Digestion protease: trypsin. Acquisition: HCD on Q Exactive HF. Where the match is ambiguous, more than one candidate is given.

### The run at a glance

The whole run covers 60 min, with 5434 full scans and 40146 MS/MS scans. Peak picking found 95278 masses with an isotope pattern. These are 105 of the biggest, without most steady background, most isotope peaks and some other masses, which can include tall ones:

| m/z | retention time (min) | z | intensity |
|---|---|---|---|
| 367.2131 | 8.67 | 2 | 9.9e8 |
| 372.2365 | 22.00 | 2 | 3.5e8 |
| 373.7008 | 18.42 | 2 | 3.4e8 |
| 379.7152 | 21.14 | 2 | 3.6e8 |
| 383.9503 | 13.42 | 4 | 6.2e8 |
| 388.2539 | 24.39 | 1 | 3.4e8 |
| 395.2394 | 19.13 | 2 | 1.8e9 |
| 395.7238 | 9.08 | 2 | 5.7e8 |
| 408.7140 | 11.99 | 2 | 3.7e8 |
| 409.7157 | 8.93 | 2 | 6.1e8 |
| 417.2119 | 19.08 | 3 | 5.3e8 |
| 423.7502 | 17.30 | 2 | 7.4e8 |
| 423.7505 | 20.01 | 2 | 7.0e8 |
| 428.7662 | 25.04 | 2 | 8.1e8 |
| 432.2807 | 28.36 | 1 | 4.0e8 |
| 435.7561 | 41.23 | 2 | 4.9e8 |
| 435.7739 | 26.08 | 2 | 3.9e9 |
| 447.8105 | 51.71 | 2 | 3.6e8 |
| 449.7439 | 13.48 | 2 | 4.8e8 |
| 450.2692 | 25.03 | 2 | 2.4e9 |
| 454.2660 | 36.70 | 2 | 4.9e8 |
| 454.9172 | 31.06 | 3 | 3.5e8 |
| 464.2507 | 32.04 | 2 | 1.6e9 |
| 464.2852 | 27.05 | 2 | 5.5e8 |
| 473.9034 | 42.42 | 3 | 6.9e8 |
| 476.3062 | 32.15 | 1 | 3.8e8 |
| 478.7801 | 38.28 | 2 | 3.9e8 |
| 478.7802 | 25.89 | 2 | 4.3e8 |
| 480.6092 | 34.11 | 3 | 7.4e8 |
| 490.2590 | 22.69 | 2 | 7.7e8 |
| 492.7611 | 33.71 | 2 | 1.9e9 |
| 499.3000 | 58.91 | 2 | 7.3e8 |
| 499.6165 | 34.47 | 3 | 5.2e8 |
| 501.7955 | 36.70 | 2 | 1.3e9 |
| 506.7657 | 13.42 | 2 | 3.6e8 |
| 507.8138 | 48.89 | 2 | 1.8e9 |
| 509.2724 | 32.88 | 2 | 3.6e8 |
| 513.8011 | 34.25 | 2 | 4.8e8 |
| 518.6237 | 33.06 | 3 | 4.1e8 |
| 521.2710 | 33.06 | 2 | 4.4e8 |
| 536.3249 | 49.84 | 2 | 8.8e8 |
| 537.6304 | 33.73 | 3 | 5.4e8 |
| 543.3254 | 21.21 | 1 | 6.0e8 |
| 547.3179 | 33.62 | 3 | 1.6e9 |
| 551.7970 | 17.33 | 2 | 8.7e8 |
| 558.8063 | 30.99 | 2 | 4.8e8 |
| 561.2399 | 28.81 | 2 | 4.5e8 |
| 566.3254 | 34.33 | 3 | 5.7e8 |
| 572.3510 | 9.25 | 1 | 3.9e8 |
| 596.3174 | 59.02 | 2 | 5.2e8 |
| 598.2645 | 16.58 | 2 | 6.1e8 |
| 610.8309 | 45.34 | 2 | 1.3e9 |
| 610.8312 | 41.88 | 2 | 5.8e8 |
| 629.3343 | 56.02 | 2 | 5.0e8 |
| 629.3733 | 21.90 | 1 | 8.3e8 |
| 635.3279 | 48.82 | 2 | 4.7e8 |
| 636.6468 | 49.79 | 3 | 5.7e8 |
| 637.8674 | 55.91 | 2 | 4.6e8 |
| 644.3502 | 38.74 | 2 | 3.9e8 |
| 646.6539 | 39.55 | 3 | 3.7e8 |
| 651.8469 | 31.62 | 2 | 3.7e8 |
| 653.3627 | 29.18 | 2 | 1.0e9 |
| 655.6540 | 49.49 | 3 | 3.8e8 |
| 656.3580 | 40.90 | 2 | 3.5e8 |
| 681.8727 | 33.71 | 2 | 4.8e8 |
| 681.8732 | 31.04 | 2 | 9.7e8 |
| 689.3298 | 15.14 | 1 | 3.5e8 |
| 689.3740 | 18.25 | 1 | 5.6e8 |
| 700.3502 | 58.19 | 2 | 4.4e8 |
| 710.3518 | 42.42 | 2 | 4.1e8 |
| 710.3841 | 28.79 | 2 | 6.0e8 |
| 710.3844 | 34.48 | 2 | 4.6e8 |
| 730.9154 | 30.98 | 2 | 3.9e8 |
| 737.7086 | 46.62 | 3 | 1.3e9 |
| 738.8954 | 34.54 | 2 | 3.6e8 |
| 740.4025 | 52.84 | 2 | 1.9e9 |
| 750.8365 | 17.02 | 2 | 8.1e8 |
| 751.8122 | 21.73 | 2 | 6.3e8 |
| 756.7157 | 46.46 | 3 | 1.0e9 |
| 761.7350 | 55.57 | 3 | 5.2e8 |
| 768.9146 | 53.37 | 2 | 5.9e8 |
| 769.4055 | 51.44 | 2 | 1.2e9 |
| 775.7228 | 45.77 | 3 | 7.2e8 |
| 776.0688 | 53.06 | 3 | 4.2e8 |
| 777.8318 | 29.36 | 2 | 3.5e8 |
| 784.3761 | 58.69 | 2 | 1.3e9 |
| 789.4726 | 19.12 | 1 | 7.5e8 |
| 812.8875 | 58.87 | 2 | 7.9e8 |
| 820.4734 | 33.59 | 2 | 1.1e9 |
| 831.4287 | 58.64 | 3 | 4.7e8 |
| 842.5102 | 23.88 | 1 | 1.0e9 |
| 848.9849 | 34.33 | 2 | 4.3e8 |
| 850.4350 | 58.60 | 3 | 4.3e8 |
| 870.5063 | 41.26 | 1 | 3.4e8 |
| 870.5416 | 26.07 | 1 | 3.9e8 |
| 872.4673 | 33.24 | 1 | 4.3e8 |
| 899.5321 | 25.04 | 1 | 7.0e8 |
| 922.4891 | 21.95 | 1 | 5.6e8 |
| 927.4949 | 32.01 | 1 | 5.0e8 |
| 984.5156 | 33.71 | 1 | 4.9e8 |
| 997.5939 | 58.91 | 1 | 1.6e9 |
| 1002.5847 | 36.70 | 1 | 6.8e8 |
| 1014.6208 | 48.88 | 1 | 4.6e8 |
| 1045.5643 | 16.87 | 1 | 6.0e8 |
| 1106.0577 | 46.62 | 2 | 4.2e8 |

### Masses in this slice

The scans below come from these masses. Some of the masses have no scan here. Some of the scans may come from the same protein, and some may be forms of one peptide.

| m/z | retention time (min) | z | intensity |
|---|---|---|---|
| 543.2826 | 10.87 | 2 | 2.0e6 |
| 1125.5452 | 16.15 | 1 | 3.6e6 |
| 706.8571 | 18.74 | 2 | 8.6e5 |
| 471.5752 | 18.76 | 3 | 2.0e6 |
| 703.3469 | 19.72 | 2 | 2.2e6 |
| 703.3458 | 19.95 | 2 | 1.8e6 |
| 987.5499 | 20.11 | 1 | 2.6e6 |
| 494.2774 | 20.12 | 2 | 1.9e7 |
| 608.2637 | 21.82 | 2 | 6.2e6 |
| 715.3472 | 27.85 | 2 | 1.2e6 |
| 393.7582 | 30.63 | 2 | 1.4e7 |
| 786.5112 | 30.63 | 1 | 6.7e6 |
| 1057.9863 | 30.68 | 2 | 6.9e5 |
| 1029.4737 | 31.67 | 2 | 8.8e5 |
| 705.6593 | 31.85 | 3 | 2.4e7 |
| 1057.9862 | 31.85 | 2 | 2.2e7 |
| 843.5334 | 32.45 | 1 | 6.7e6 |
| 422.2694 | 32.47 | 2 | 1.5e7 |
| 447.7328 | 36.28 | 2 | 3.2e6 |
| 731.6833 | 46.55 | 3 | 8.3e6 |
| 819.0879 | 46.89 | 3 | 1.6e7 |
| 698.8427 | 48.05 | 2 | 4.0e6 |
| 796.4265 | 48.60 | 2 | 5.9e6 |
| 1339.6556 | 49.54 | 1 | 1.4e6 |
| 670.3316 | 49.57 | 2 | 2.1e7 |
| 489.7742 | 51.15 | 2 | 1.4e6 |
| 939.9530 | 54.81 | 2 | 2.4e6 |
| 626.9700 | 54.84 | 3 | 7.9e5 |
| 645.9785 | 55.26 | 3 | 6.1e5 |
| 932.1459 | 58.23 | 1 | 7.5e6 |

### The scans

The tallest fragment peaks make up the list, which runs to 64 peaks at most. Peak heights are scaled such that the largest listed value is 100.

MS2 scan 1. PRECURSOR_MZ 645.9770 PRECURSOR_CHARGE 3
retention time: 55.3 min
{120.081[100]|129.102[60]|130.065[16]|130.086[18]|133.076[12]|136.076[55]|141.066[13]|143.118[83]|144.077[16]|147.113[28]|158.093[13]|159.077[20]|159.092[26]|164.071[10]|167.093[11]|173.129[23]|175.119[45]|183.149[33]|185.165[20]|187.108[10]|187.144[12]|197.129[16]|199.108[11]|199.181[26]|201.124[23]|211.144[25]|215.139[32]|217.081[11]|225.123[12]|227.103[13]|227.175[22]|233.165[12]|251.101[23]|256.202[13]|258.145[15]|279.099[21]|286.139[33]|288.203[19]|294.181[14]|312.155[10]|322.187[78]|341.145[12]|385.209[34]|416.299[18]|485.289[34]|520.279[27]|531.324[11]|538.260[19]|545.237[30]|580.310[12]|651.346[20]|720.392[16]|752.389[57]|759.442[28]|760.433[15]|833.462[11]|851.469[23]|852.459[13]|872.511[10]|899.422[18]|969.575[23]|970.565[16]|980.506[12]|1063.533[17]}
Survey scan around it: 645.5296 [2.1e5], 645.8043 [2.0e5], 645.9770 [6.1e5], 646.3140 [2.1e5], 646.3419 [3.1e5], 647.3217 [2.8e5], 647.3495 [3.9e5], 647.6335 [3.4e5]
What it could be:
  [Carbamidomethyl]-IDVC[Carbamidomethyl]PENAEVTLTDFR (60%)
  ID[Carbamidomethyl]VC[Carbamidomethyl]PENAEVTLTDFR (15%)
  none of these (25%)
The peaks do not settle the modification site.
Assignments under the best match: 120.081 is F immonium, 143.118 is a1, 322.187 is y2, 752.389 is y6, 175.119 is y1, 385.209 is b3, 286.139 is b2, 545.237 is b4, 851.469 is y7, 651.346 is y5, 538.260 is y4, 258.145 is a2, 158.093 is y1-17, 341.145 is internal PEN, 980.506 is y8, 833.462 is y7-18

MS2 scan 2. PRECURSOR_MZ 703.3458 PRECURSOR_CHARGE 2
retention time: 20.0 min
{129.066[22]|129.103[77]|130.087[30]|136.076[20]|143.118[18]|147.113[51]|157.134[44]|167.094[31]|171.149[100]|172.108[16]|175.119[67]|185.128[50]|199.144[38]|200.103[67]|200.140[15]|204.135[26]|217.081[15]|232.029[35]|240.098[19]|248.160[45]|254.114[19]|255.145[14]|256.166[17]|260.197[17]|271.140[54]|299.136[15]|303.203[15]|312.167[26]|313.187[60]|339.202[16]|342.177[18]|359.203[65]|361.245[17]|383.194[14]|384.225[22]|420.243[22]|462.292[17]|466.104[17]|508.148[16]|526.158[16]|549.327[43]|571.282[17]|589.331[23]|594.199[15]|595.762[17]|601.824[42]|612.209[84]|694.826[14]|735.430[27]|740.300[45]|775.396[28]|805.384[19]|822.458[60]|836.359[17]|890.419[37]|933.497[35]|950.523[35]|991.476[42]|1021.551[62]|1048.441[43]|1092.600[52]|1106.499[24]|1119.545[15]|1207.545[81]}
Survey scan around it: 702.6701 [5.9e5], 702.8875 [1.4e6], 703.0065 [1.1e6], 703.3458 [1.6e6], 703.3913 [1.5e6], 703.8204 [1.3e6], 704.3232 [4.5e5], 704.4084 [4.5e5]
What it could be:
  VVTDTDE[Carbamidomethyl]TELAR (70%)
  none of these (30%)
Assignments: 171.149 is a2, 1207.545 is y10, 175.119 is y1, 991.476 is y8, 199.144 is b2, 890.419 is y7, 775.396 is y6, 1106.499 is y9, 589.331 is y5, 595.762 is y10-17^2, 694.826 is p-17^2

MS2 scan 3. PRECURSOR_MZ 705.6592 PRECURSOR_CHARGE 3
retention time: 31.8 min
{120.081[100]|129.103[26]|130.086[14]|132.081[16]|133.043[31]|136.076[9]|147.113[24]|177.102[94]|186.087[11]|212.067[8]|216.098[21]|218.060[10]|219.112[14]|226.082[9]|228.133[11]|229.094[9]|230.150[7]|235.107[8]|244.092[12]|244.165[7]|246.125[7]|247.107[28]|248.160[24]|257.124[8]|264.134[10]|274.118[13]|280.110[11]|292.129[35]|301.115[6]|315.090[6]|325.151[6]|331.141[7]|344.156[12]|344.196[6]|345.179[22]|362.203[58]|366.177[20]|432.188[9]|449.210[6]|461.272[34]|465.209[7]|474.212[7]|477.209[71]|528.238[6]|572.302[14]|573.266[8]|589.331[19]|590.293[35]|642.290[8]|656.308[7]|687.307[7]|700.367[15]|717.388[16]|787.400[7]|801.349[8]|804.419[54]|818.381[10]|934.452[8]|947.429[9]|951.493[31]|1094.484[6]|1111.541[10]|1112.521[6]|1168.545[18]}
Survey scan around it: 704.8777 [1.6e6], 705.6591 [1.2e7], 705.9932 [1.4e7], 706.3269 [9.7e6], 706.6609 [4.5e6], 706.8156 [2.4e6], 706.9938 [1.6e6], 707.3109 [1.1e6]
What it could be:
  [Carbamidomethyl]-FSGQLNNEGC[Carbamidomethyl]FSQQVNTK (70%)
  none of these (30%)
Assignments: 120.081 is F immonium, 177.102 is a1, 477.209 is b4, 362.203 is y3, 804.419 is y7, 590.293 is b5, 292.129 is b2, 461.272 is y4, 133.043 is C(cam) immonium, 951.493 is y8, 129.103 is y1-18, 147.113 is y1, 248.160 is y2, 345.179 is y3-17, 216.098 is internal SQ, 589.331 is y5, 1168.545 is y10, 717.388 is y6, 700.367 is y6-17, 572.302 is y5-17, 130.086 is y1-17, 274.118 is b2-18, 244.092 is internal NE, 344.156 is internal SQQ, 228.133 is internal LN, 186.087 is internal GQ, 264.134 is a2, 218.060 is internal GC[Carbamidomethyl], 818.381 is b7, 226.082 is internal NE-18, 947.429 is b8, 229.094 is internal NN, 801.349 is b7-17, 235.107 is internal FS, 573.266 is b5-17, 257.124 is internal QQ, 934.452 is y8-17, 230.150 is y2-18, 687.307 is b6-17, 787.400 is y7-17, 331.141 is b3-18, 1094.484 is y9-17, 344.196 is y3-18, 301.115 is internal NEG

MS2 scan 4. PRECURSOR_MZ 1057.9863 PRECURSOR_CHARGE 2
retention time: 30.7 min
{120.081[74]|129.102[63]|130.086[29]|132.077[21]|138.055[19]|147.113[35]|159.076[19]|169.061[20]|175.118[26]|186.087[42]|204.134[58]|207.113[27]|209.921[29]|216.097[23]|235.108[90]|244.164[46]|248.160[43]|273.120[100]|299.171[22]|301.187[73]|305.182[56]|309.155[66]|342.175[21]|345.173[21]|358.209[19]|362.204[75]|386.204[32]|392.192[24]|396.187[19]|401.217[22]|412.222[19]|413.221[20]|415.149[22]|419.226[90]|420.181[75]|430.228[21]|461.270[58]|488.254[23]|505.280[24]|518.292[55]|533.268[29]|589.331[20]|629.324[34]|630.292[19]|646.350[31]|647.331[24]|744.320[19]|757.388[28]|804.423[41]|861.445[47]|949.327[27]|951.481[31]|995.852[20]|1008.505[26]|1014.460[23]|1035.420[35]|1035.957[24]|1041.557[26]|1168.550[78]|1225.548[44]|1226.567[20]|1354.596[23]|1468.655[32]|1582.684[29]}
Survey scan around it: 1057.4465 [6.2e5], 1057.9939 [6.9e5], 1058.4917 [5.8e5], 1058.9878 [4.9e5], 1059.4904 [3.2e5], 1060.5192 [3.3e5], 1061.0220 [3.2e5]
What it could be: unknown

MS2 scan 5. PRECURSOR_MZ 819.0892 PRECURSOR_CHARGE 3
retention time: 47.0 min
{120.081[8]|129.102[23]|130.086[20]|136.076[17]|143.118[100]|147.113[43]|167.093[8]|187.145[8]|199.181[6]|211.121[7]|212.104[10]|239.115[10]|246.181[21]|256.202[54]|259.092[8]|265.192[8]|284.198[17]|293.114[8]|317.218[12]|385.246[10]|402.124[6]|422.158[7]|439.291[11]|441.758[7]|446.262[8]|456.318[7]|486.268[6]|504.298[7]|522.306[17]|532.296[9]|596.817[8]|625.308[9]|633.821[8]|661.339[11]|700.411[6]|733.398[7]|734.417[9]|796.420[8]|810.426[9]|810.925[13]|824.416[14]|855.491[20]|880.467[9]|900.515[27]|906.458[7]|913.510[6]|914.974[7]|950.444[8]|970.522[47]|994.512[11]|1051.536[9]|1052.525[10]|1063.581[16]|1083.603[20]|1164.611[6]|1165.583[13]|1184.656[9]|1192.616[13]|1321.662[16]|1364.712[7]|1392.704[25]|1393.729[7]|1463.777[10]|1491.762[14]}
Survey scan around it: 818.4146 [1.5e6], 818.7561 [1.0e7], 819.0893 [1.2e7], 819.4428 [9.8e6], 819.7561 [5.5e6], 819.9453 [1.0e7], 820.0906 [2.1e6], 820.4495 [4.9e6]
What it could be:
  VC[Carbamidomethyl]VLLNHLNETVALTVTLESET (40%)
  none of these (60%)
Assignments: 1392.704 is y13, 1063.581 is b9, 1192.616 is b10, 1463.777 is b13, 880.467 is b16-17^2, 532.296 is b9^2, 596.817 is b10^2

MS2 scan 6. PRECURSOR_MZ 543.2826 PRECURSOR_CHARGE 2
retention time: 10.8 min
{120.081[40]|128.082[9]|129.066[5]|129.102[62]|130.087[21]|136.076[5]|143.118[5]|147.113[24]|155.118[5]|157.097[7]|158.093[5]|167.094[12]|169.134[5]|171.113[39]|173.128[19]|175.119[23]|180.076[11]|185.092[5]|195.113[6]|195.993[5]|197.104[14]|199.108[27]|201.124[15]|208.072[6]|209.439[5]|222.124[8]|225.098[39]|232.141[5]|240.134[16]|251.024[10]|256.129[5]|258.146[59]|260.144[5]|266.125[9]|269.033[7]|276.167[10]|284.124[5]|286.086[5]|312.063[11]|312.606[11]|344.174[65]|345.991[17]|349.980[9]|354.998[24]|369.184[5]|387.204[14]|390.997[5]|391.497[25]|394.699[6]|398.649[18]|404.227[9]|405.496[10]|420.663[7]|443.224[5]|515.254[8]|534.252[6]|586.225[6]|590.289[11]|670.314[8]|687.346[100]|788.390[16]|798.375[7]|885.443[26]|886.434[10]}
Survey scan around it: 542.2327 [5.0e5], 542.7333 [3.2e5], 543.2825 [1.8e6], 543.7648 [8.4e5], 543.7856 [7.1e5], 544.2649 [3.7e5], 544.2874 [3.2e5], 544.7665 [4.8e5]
What it could be:
  LSPTPE[Carbamidomethyl]QTR (90%)
Assignments: 687.346 is y5, 344.174 is y5^2, 885.443 is y7, 175.119 is y1, 173.128 is a2, 788.390 is y6, 201.124 is b2, 590.289 is y4, 276.167 is y2, 404.227 is y3, 670.314 is y5-17, 394.699 is y6^2, 158.093 is y1-17, 443.224 is y7^2

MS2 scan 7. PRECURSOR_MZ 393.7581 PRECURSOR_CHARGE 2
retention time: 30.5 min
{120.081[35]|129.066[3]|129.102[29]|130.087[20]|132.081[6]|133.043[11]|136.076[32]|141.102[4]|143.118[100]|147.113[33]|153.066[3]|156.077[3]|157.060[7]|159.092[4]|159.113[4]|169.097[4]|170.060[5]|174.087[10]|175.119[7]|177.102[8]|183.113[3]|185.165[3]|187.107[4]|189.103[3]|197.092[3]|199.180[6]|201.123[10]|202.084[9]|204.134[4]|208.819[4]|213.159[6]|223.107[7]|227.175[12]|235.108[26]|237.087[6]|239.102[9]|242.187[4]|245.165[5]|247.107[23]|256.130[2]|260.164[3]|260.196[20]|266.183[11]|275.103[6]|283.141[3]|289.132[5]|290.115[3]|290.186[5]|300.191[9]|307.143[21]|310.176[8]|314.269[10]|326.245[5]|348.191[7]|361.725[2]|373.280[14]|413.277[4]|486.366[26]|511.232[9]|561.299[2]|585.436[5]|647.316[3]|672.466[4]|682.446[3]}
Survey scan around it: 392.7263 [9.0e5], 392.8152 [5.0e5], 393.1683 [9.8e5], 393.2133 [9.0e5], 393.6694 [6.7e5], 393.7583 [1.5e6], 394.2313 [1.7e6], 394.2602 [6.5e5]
What it could be:
  NSVLLIK (99%)
Assignments: 147.113 is y1, 129.102 is y1-18, 486.366 is y4, 130.087 is y1-17, 260.196 is y2, 373.280 is y3, 174.087 is a2, 202.084 is b2, 300.191 is internal SVL, 326.245 is internal VLL, 585.436 is y5, 672.466 is y6, 413.277 is internal SVLL, 242.187 is y2-18, 283.141 is b3-18

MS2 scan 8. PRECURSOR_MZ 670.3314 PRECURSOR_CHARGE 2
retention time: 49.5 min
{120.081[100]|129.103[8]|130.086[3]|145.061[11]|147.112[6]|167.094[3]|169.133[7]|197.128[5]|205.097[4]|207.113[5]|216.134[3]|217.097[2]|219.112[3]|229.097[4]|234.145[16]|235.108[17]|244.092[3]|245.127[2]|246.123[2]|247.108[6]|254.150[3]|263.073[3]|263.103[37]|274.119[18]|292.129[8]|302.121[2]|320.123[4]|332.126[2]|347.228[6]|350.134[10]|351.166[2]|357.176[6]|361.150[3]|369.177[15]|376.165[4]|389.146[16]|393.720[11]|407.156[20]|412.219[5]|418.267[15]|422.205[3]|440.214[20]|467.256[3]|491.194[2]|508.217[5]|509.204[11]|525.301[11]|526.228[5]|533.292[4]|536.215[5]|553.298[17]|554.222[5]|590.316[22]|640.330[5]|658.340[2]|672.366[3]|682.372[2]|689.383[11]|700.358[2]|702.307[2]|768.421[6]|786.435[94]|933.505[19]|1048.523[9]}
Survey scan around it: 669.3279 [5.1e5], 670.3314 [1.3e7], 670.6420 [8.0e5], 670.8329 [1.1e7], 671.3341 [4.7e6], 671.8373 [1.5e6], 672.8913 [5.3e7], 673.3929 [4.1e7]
What it could be:
  GSFDFPVGDAISK (99%)
Assignments: 120.081 is F immonium, 786.435 is y8, 263.103 is internal FD, 590.316 is y6, 407.156 is b4, 440.214 is internal PVGDA, 933.505 is y9, 274.119 is b3-18, 235.108 is internal SF, 553.298 is internal PVGDAI, 389.146 is b4-18, 234.145 is y2, 418.267 is y4, 369.177 is internal PVGD, 689.383 is y7, 393.720 is y8^2, 145.061 is b2, 350.134 is internal SFD, 1048.523 is y10, 292.129 is b3, 129.103 is y1-18, 169.133 is internal PV-28, 768.421 is y8-18, 347.228 is y3, 147.112 is y1, 357.176 is internal GDAI, 207.113 is internal SF-28, 536.215 is b5-18, 197.128 is internal PV, 554.222 is b5, 526.228 is a5, 533.292 is y5, 254.150 is internal PVG, 244.092 is internal GDA, 216.134 is y2-18, 130.086 is y1-17, 467.256 is y9^2, 217.097 is internal SF-18, 332.126 is internal SFD-18, 245.127 is internal FP

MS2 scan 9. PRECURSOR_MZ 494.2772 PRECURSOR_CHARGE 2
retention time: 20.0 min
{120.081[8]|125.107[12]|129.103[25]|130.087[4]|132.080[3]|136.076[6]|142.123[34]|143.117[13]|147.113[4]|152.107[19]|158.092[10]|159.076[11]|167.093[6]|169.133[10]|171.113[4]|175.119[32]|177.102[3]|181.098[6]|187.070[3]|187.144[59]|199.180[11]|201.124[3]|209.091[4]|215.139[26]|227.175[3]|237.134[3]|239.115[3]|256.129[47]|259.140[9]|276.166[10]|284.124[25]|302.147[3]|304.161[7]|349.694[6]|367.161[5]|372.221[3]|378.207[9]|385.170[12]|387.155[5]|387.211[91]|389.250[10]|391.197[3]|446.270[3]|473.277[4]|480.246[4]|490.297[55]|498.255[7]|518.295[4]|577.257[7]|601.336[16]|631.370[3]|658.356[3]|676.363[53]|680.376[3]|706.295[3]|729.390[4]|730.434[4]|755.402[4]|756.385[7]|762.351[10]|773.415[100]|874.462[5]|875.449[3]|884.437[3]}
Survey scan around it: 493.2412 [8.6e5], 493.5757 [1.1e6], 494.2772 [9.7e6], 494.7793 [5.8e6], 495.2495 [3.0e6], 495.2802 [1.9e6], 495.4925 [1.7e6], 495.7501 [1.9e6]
What it could be:
  LTPE[Carbamidomethyl]TLTR (90%)
Assignments: 773.415 is y6, 387.211 is y6^2, 187.144 is a2, 490.297 is y4, 676.363 is y5, 256.129 is internal PE[Carbamidomethyl]-28, 175.119 is y1, 215.139 is b2, 284.124 is internal PE[Carbamidomethyl], 385.170 is internal TPE[Carbamidomethyl], 158.092 is y1-17, 389.250 is y3, 276.166 is y2, 378.207 is y6-18^2, 259.140 is y2-17, 756.385 is y6-17, 498.255 is b4, 874.462 is y7, 367.161 is internal TPE[Carbamidomethyl]-18, 755.402 is y6-18, 480.246 is b4-18, 658.356 is y5-18, 372.221 is y3-17

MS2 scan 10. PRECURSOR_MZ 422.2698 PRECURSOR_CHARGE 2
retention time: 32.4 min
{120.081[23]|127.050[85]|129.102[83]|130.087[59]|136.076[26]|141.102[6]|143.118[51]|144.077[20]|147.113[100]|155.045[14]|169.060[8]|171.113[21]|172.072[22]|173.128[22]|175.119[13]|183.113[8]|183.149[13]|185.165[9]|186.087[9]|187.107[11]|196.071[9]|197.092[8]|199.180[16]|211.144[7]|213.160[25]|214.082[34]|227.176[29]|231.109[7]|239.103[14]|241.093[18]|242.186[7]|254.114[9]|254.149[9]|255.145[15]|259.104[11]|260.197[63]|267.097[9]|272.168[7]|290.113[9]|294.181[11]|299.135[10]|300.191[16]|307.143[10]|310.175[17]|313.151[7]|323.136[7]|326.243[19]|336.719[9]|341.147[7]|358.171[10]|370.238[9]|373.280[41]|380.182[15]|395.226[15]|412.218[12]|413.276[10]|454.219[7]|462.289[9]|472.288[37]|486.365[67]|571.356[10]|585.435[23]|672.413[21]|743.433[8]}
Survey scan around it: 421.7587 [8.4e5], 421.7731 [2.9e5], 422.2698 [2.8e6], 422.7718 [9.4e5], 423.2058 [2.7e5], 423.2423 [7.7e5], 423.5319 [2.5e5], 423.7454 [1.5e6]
Compared with scan 7, the neutral mass is about 57.02 Da heavier. The peaks in common include that scan's y1, y2, y3, y4 and y5. Moved by the same mass: scan 7's b2 to 259.104.
What it could be:
  [Carbamidomethyl]-NSVLLIK (85%)
  none of these (15%)
Assignments: 147.113 is y1, 129.102 is y1-18, 486.365 is y4, 260.197 is y2, 130.087 is y1-17, 373.280 is y3, 585.435 is y5, 172.072 is b1, 144.077 is a1, 326.243 is internal VLL, 241.093 is b2-18, 300.191 is internal SVL, 259.104 is b2, 413.276 is internal SVLL, 358.171 is b3, 231.109 is a2, 242.186 is y2-18, 341.147 is b3-17

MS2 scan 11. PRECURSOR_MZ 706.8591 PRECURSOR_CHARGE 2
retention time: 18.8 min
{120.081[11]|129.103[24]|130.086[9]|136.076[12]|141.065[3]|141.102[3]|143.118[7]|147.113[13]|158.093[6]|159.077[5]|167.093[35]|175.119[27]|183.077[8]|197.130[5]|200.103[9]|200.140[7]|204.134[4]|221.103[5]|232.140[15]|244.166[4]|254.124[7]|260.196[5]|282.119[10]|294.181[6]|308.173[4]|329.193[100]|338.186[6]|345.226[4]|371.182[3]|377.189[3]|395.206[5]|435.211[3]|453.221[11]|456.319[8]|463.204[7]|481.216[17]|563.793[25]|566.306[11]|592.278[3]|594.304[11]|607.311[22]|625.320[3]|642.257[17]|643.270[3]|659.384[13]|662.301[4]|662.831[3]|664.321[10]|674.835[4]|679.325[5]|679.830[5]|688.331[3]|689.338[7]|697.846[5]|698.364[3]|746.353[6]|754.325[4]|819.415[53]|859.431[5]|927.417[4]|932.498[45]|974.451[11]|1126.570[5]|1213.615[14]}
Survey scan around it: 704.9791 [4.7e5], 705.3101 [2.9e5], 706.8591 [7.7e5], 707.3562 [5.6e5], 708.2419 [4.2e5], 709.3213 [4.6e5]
What it could be:
  AQSH[Carbamidomethyl]LC[Carbamidomethyl]GGSIIGR (90%)
Assignments: 819.415 is y8, 932.498 is y9, 175.119 is y1, 563.793 is y10^2, 607.311 is y11^2, 481.216 is b4, 232.140 is y2, 1213.615 is y11, 659.384 is y7, 453.221 is a4, 566.306 is a5, 594.304 is b5, 282.119 is internal SH[Carbamidomethyl], 200.103 is b2, 183.077 is b2-17, 463.204 is b4-18, 254.124 is internal SH[Carbamidomethyl]-28, 158.093 is y1-17, 1126.570 is y10, 697.846 is p-18^2, 395.206 is internal SH[Carbamidomethyl]L, 308.173 is internal H[Carbamidomethyl]L, 345.226 is y3, 754.325 is b6, 662.831 is y12-17^2

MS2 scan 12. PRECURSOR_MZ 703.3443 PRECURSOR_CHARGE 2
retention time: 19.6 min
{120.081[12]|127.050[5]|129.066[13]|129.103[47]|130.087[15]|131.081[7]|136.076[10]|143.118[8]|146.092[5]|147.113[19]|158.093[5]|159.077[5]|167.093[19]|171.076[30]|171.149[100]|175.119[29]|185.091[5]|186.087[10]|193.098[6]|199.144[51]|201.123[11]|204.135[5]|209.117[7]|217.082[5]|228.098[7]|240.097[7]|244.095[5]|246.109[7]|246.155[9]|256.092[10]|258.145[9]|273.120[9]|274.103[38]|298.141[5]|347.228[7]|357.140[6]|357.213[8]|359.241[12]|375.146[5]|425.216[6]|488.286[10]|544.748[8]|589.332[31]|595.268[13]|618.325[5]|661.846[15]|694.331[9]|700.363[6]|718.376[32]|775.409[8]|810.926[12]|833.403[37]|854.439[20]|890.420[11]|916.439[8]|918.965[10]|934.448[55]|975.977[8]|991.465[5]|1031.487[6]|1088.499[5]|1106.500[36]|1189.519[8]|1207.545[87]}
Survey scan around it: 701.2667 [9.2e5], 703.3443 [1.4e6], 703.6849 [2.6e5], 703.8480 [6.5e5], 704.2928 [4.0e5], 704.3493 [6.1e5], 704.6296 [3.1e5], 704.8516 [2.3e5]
What it could be:
  VVTD[Carbamidomethyl]TDETELAR (75%)
  none of these (25%)
Assignments: 171.149 is a2, 1207.545 is y10, 934.448 is y8, 199.144 is b2, 274.103 is internal TD[Carbamidomethyl], 833.403 is y7, 1106.500 is y9, 718.376 is y6, 589.332 is y5, 175.119 is y1, 595.268 is y10-18^2, 359.241 is y3, 201.123 is internal VT, 488.286 is y4, 256.092 is internal TD[Carbamidomethyl]-18, 246.155 is y2, 544.748 is y9-18^2, 916.439 is y8-18, 246.109 is internal TD[Carbamidomethyl]-28, 700.363 is y6-18, 158.093 is y1-17, 217.082 is internal TD, 1088.499 is y9-18

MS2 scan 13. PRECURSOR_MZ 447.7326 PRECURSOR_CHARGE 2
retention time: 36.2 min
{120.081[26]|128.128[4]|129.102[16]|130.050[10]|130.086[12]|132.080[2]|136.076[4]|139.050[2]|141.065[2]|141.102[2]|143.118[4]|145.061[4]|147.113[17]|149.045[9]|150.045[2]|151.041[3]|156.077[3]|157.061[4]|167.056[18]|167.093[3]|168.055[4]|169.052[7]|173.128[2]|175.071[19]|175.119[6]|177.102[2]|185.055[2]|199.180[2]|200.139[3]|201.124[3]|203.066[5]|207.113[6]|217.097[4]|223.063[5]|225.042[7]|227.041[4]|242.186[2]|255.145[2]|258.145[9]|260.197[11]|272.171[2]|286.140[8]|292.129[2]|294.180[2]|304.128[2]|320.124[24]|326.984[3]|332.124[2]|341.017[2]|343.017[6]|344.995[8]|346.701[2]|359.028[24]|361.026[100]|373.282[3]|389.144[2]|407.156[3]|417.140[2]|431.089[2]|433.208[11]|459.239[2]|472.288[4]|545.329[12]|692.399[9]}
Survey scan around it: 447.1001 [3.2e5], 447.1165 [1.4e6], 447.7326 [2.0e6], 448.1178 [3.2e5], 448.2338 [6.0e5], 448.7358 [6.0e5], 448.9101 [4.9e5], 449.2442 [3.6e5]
What it could be:
  DSFD[Carbamidomethyl]IIK (75%)
  none of these (25%)
Assignments: 120.081 is F immonium, 175.071 is a2, 147.113 is y1, 129.102 is y1-18, 130.086 is y1-17, 545.329 is y4, 260.197 is y2, 433.208 is internal FD[Carbamidomethyl]I, 692.399 is y5, 203.066 is b2, 373.282 is y3, 407.156 is internal SFD[Carbamidomethyl], 332.124 is b3-18, 185.055 is b2-18, 346.701 is y5^2, 389.144 is internal SFD[Carbamidomethyl]-18, 242.186 is y2-18

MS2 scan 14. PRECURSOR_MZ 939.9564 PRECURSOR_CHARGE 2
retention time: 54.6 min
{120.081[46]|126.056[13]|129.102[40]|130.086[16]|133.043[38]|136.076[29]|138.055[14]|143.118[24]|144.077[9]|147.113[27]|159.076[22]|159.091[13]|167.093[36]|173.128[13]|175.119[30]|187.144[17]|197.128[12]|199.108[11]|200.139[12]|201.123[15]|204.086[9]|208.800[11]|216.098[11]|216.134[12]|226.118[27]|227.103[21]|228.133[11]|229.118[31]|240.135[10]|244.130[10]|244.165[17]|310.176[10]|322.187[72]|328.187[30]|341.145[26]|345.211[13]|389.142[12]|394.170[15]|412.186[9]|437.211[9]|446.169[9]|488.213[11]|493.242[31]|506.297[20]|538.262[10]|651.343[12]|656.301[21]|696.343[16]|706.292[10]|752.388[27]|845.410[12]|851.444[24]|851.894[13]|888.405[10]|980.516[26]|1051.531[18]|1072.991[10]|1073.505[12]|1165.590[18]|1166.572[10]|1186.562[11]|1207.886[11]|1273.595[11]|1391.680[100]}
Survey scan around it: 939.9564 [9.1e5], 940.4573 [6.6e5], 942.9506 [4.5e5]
What it could be:
  IDVC[Carbamidomethyl]PENAEVTLTDFR (90%)
Assignments: 1391.680 is y12, 322.187 is y2, 120.081 is F immonium, 133.043 is C(cam) immonium, 229.118 is b2, 175.119 is y1, 328.187 is b3, 752.388 is y6, 341.145 is internal PEN, 980.516 is y8, 1051.531 is y9, 1165.590 is y10, 696.343 is y12^2, 201.123 is a2, 651.343 is y5, 488.213 is b4, 538.262 is y4, 310.176 is b3-18, 437.211 is y3

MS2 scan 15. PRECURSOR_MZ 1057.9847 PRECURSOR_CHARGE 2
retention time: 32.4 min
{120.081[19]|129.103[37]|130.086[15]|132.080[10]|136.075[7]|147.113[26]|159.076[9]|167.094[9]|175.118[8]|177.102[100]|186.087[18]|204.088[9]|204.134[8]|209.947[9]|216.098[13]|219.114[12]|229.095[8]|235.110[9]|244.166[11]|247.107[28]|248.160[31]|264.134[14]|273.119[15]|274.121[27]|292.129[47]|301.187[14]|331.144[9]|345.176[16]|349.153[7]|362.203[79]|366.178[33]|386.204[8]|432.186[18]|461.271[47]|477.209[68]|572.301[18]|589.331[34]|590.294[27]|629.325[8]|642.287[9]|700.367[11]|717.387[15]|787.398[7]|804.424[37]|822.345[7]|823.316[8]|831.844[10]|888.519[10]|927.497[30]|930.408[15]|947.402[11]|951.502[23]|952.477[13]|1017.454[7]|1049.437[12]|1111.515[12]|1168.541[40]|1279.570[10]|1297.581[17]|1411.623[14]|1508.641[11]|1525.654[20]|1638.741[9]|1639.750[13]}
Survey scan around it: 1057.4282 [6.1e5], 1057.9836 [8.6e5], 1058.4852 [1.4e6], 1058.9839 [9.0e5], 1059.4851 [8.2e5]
What it could be:
  [Carbamidomethyl]-FSGQLNNEGC[Carbamidomethyl]FSQQVNTK (70%)
  none of these (30%)
Assignments: 177.102 is a1, 362.203 is y3, 477.209 is b4, 292.129 is b2, 461.271 is y4, 1168.541 is y10, 129.103 is y1-18, 804.424 is y7, 589.331 is y5, 248.160 is y2, 274.121 is b2-18, 590.294 is b5, 147.113 is y1, 1525.654 is y13, 120.081 is F immonium, 572.301 is y5-17, 186.087 is internal GQ, 1297.581 is y11, 345.176 is y3-17, 717.387 is y6, 273.119 is internal SGQ, 130.086 is y1-17, 264.134 is a2, 1411.623 is y12, 1639.750 is y14 iso1, 216.098 is internal SQ, 1111.515 is y9, 700.367 is y6-17, 1279.570 is y11-18, 331.144 is b3-18, 1638.741 is y14, 229.095 is internal NN, 386.204 is internal SGQL, 349.153 is b3, 787.398 is y7-17

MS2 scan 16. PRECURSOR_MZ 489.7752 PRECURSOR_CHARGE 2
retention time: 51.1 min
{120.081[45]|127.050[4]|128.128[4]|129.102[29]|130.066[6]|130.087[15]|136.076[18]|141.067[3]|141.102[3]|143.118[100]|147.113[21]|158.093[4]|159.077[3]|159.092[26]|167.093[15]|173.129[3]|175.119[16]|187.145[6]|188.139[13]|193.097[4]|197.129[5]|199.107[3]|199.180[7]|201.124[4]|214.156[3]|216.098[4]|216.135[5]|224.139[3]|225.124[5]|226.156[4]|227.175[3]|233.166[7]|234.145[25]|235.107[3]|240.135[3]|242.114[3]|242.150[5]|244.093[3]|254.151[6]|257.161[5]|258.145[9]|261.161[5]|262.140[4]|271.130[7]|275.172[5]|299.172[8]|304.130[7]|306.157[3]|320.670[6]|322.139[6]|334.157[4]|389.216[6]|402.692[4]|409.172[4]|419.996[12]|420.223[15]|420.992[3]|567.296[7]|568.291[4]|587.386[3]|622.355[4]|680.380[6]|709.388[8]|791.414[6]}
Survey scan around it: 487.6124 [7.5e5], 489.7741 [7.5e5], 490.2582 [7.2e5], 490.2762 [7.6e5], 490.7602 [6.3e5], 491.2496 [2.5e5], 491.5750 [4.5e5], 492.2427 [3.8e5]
What it could be:
  [Carbamidomethyl]-IQLFWSK (75%)
  none of these (25%)
Assignments: 143.118 is a1, 120.081 is F immonium, 129.102 is y1-18, 159.092 is W immonium, 234.145 is y2, 147.113 is y1, 130.087 is y1-17, 420.223 is y3, 299.172 is b2, 233.166 is internal LF-28, 567.296 is y4, 389.216 is internal QLF, 791.414 is y6-17, 680.380 is y5, 242.150 is internal QL, 216.135 is y2-18, 261.161 is internal LF, 334.157 is internal FW, 214.156 is internal QL-28

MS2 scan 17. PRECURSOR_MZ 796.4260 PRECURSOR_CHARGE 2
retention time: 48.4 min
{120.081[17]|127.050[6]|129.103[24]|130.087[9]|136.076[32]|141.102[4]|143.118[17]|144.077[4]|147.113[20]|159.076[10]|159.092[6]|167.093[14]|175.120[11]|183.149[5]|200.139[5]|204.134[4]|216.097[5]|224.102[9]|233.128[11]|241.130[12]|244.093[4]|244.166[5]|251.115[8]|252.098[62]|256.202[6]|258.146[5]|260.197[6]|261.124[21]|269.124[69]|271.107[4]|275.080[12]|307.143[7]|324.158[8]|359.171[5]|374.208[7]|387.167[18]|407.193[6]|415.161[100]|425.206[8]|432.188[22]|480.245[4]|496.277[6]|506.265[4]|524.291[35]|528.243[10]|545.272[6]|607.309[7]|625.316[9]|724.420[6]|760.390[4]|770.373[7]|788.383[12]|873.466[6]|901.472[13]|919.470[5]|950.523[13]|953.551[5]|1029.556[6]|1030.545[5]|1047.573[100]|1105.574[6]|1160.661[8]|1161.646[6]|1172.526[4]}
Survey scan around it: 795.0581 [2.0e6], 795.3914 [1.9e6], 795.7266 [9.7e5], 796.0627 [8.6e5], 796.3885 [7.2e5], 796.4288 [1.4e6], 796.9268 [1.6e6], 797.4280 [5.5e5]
What it could be: unidentified

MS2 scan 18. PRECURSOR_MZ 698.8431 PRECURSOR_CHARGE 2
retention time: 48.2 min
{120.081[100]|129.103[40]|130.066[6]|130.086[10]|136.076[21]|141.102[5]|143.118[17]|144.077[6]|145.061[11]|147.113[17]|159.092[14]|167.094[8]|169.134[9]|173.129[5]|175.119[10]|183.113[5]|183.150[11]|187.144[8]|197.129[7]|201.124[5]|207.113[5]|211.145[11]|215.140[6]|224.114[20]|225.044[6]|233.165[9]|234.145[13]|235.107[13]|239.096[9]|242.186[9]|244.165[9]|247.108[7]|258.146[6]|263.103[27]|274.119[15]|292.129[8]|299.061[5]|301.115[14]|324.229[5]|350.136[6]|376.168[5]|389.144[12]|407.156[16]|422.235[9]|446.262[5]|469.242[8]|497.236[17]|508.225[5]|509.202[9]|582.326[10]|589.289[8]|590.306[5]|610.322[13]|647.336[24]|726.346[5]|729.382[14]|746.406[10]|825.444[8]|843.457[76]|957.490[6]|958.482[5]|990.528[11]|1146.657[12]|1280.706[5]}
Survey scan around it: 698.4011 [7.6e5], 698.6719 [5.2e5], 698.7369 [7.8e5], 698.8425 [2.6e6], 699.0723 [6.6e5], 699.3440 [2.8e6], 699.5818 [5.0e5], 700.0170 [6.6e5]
Compared with scan 8, the neutral mass is about 57.02 Da heavier. The peaks in common include scan 8's b2, b3, b4, y1 and y2. Moved by the same mass, divided by the ion's charge: that scan's y6 to 647.336, y7 to 746.406, y8 to 843.457, y8^2 to 422.235, y9 to 990.528.
What it could be:
  GSFDFPVGD[Carbamidomethyl]AISK (70%)
  none of these (30%)
Assignments: 120.081 is F immonium, 843.457 is y8, 129.103 is y1-18, 263.103 is internal FD, 647.336 is y6, 497.236 is internal PVGD[Carbamidomethyl]A, 147.113 is y1, 407.156 is b4, 274.119 is b3-18, 729.382 is y7-17, 301.115 is internal GD[Carbamidomethyl]A, 610.322 is internal PVGD[Carbamidomethyl]AI, 235.107 is internal SF, 234.145 is y2, 389.144 is b4-18, 990.528 is y9, 145.061 is b2, 746.406 is y7, 130.086 is y1-17, 422.235 is y8^2, 169.134 is internal PV-28, 825.444 is y8-18, 292.129 is b3, 197.129 is internal PV, 350.136 is internal SFD, 201.124 is internal IS, 173.129 is internal IS-28, 207.113 is internal SF-28, 183.113 is internal IS-18

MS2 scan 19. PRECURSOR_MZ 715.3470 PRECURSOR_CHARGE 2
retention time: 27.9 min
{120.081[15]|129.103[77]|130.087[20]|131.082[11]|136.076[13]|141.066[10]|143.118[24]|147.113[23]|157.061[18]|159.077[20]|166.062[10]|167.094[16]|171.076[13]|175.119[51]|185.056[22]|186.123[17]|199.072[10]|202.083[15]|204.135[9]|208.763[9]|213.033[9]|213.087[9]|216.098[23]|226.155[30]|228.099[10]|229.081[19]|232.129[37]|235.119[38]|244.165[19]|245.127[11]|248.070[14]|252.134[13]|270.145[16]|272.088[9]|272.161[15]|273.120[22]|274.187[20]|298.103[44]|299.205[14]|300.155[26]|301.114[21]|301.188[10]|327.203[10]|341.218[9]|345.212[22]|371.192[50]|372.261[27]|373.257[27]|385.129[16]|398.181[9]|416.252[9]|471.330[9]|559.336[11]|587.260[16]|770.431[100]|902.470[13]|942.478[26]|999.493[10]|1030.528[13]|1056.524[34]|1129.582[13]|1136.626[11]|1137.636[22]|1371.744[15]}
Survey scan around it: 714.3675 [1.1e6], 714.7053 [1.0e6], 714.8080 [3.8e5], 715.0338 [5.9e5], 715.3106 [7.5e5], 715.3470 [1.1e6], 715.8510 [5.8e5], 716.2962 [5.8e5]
What it could be:
  GTSQND[Carbamidomethyl]PNWVVR (90%)
Assignments: 770.431 is y6, 175.119 is y1, 1056.524 is y8, 373.257 is y3, 942.478 is y7, 159.077 is b2, 274.187 is y2, 131.082 is a2, 559.336 is y4, 228.099 is b3-18, 141.066 is b2-18, 398.181 is internal PNW

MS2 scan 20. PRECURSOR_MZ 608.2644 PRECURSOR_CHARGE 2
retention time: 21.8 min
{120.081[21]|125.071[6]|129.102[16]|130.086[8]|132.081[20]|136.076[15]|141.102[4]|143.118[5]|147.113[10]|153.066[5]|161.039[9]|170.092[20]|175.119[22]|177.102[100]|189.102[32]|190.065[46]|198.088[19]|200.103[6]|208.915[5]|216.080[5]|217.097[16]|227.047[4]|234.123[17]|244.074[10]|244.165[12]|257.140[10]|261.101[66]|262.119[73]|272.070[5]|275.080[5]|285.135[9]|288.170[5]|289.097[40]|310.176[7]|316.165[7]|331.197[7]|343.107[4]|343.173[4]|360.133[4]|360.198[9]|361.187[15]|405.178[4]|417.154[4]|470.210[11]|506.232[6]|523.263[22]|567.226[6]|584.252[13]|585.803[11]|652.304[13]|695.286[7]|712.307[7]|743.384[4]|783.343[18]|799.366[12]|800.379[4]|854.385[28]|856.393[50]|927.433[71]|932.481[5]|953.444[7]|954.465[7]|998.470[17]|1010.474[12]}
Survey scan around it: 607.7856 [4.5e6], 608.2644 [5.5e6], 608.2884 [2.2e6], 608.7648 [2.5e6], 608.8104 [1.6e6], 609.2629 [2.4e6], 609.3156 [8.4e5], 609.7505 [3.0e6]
What it could be:
  [Carbamidomethyl]-C[Carbamidomethyl]AAGFEYGQR (75%)
  none of these (25%)
Assignments: 927.433 is y8, 261.101 is a2, 856.393 is y7, 190.065 is a1, 289.097 is b2, 523.263 is y4, 175.119 is y1, 120.081 is F immonium, 998.470 is y9, 136.076 is Y immonium, 652.304 is y5, 799.366 is y6, 360.198 is y3, 506.232 is y4-17, 200.103 is internal AAG, 417.154 is b4, 360.133 is b3, 343.173 is y3-17, 405.178 is internal AGFE

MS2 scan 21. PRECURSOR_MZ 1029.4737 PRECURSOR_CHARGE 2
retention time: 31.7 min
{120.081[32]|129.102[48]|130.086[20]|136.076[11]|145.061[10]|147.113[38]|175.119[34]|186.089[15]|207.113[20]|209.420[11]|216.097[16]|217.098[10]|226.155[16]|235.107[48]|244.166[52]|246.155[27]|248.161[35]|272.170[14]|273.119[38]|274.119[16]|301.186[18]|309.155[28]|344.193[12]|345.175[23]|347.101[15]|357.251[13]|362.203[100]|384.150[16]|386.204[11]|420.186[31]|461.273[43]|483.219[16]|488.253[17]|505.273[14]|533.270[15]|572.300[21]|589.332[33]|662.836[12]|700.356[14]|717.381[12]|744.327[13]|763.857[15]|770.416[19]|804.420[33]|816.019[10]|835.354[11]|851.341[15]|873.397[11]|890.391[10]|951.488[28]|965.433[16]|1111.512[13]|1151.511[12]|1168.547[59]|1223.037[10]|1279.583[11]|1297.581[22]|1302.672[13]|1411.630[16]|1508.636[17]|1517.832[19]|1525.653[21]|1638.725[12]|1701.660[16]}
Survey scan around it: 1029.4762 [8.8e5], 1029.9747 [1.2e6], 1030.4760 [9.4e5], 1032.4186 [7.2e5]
What it could be:
  FSGQLNNEGC[Carbamidomethyl]FSQQVNTK (99%)
Assignments: 362.203 is y3, 1168.547 is y10, 129.102 is y1-18, 235.107 is b2, 461.273 is y4, 273.119 is internal SGQ, 147.113 is y1, 248.161 is y2, 589.332 is y5, 804.420 is y7, 120.081 is F immonium, 420.186 is b4, 951.488 is y8, 345.175 is y3-17, 1297.581 is y11, 1525.653 is y13, 572.300 is y5-17, 130.086 is y1-17, 207.113 is a2, 1508.636 is y13-17, 1411.630 is y12, 274.119 is b3-18, 216.097 is internal SQ, 186.089 is internal GQ, 533.270 is b5, 347.101 is internal EGC[Carbamidomethyl], 505.273 is a5, 700.356 is y6-17, 1111.512 is y9, 744.327 is b7-17, 1638.725 is y14, 1151.511 is y10-17, 717.381 is y6, 344.193 is y3-18, 386.204 is internal SGQL, 1279.583 is y11-18, 145.061 is internal SG, 890.391 is b8, 217.098 is b2-18

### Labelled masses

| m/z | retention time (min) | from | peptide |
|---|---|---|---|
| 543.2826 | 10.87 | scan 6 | LSPTPE[Carbamidomethyl]QTR |
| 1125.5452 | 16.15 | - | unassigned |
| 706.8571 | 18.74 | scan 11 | AQSH[Carbamidomethyl]LC[Carbamidomethyl]GGSIIGR |
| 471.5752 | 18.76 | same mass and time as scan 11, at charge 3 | AQSH[Carbamidomethyl]LC[Carbamidomethyl]GGSIIGR |
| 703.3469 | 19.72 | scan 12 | VVTD[Carbamidomethyl]TDETELAR (uncertain) |
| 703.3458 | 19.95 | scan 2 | VVTDTDE[Carbamidomethyl]TELAR (uncertain) |
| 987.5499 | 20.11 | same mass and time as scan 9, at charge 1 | LTPE[Carbamidomethyl]TLTR |
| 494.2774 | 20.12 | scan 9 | LTPE[Carbamidomethyl]TLTR |
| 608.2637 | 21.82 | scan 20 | [Carbamidomethyl]-C[Carbamidomethyl]AAGFEYGQR (uncertain) |
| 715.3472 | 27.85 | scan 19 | GTSQND[Carbamidomethyl]PNWVVR |
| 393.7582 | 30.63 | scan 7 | NSVLLIK |
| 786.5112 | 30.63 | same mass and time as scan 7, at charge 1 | NSVLLIK |
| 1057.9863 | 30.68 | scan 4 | unassigned |
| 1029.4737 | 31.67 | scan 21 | FSGQLNNEGC[Carbamidomethyl]FSQQVNTK |
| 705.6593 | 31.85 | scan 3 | [Carbamidomethyl]-FSGQLNNEGC[Carbamidomethyl]FSQQVNTK (uncertain) |
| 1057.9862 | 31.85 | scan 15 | [Carbamidomethyl]-FSGQLNNEGC[Carbamidomethyl]FSQQVNTK (uncertain) |
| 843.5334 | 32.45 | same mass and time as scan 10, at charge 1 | [Carbamidomethyl]-NSVLLIK |
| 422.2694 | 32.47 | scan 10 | [Carbamidomethyl]-NSVLLIK |
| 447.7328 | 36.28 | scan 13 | DSFD[Carbamidomethyl]IIK (uncertain) |
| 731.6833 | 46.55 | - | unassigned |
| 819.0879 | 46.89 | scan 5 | VC[Carbamidomethyl]VLLNHLNETVALTVTLESET (only a guess) |
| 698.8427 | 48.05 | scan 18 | GSFDFPVGD[Carbamidomethyl]AISK (uncertain) |
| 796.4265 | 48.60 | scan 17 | unassigned |
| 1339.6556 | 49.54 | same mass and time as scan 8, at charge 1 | GSFDFPVGDAISK |
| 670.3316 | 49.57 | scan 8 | GSFDFPVGDAISK |
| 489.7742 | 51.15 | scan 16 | [Carbamidomethyl]-IQLFWSK (uncertain) |
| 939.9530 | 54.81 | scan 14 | IDVC[Carbamidomethyl]PENAEVTLTDFR |
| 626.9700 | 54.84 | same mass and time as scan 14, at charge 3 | IDVC[Carbamidomethyl]PENAEVTLTDFR |
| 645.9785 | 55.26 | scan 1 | [Carbamidomethyl]-IDVC[Carbamidomethyl]PENAEVTLTDFR (uncertain) |
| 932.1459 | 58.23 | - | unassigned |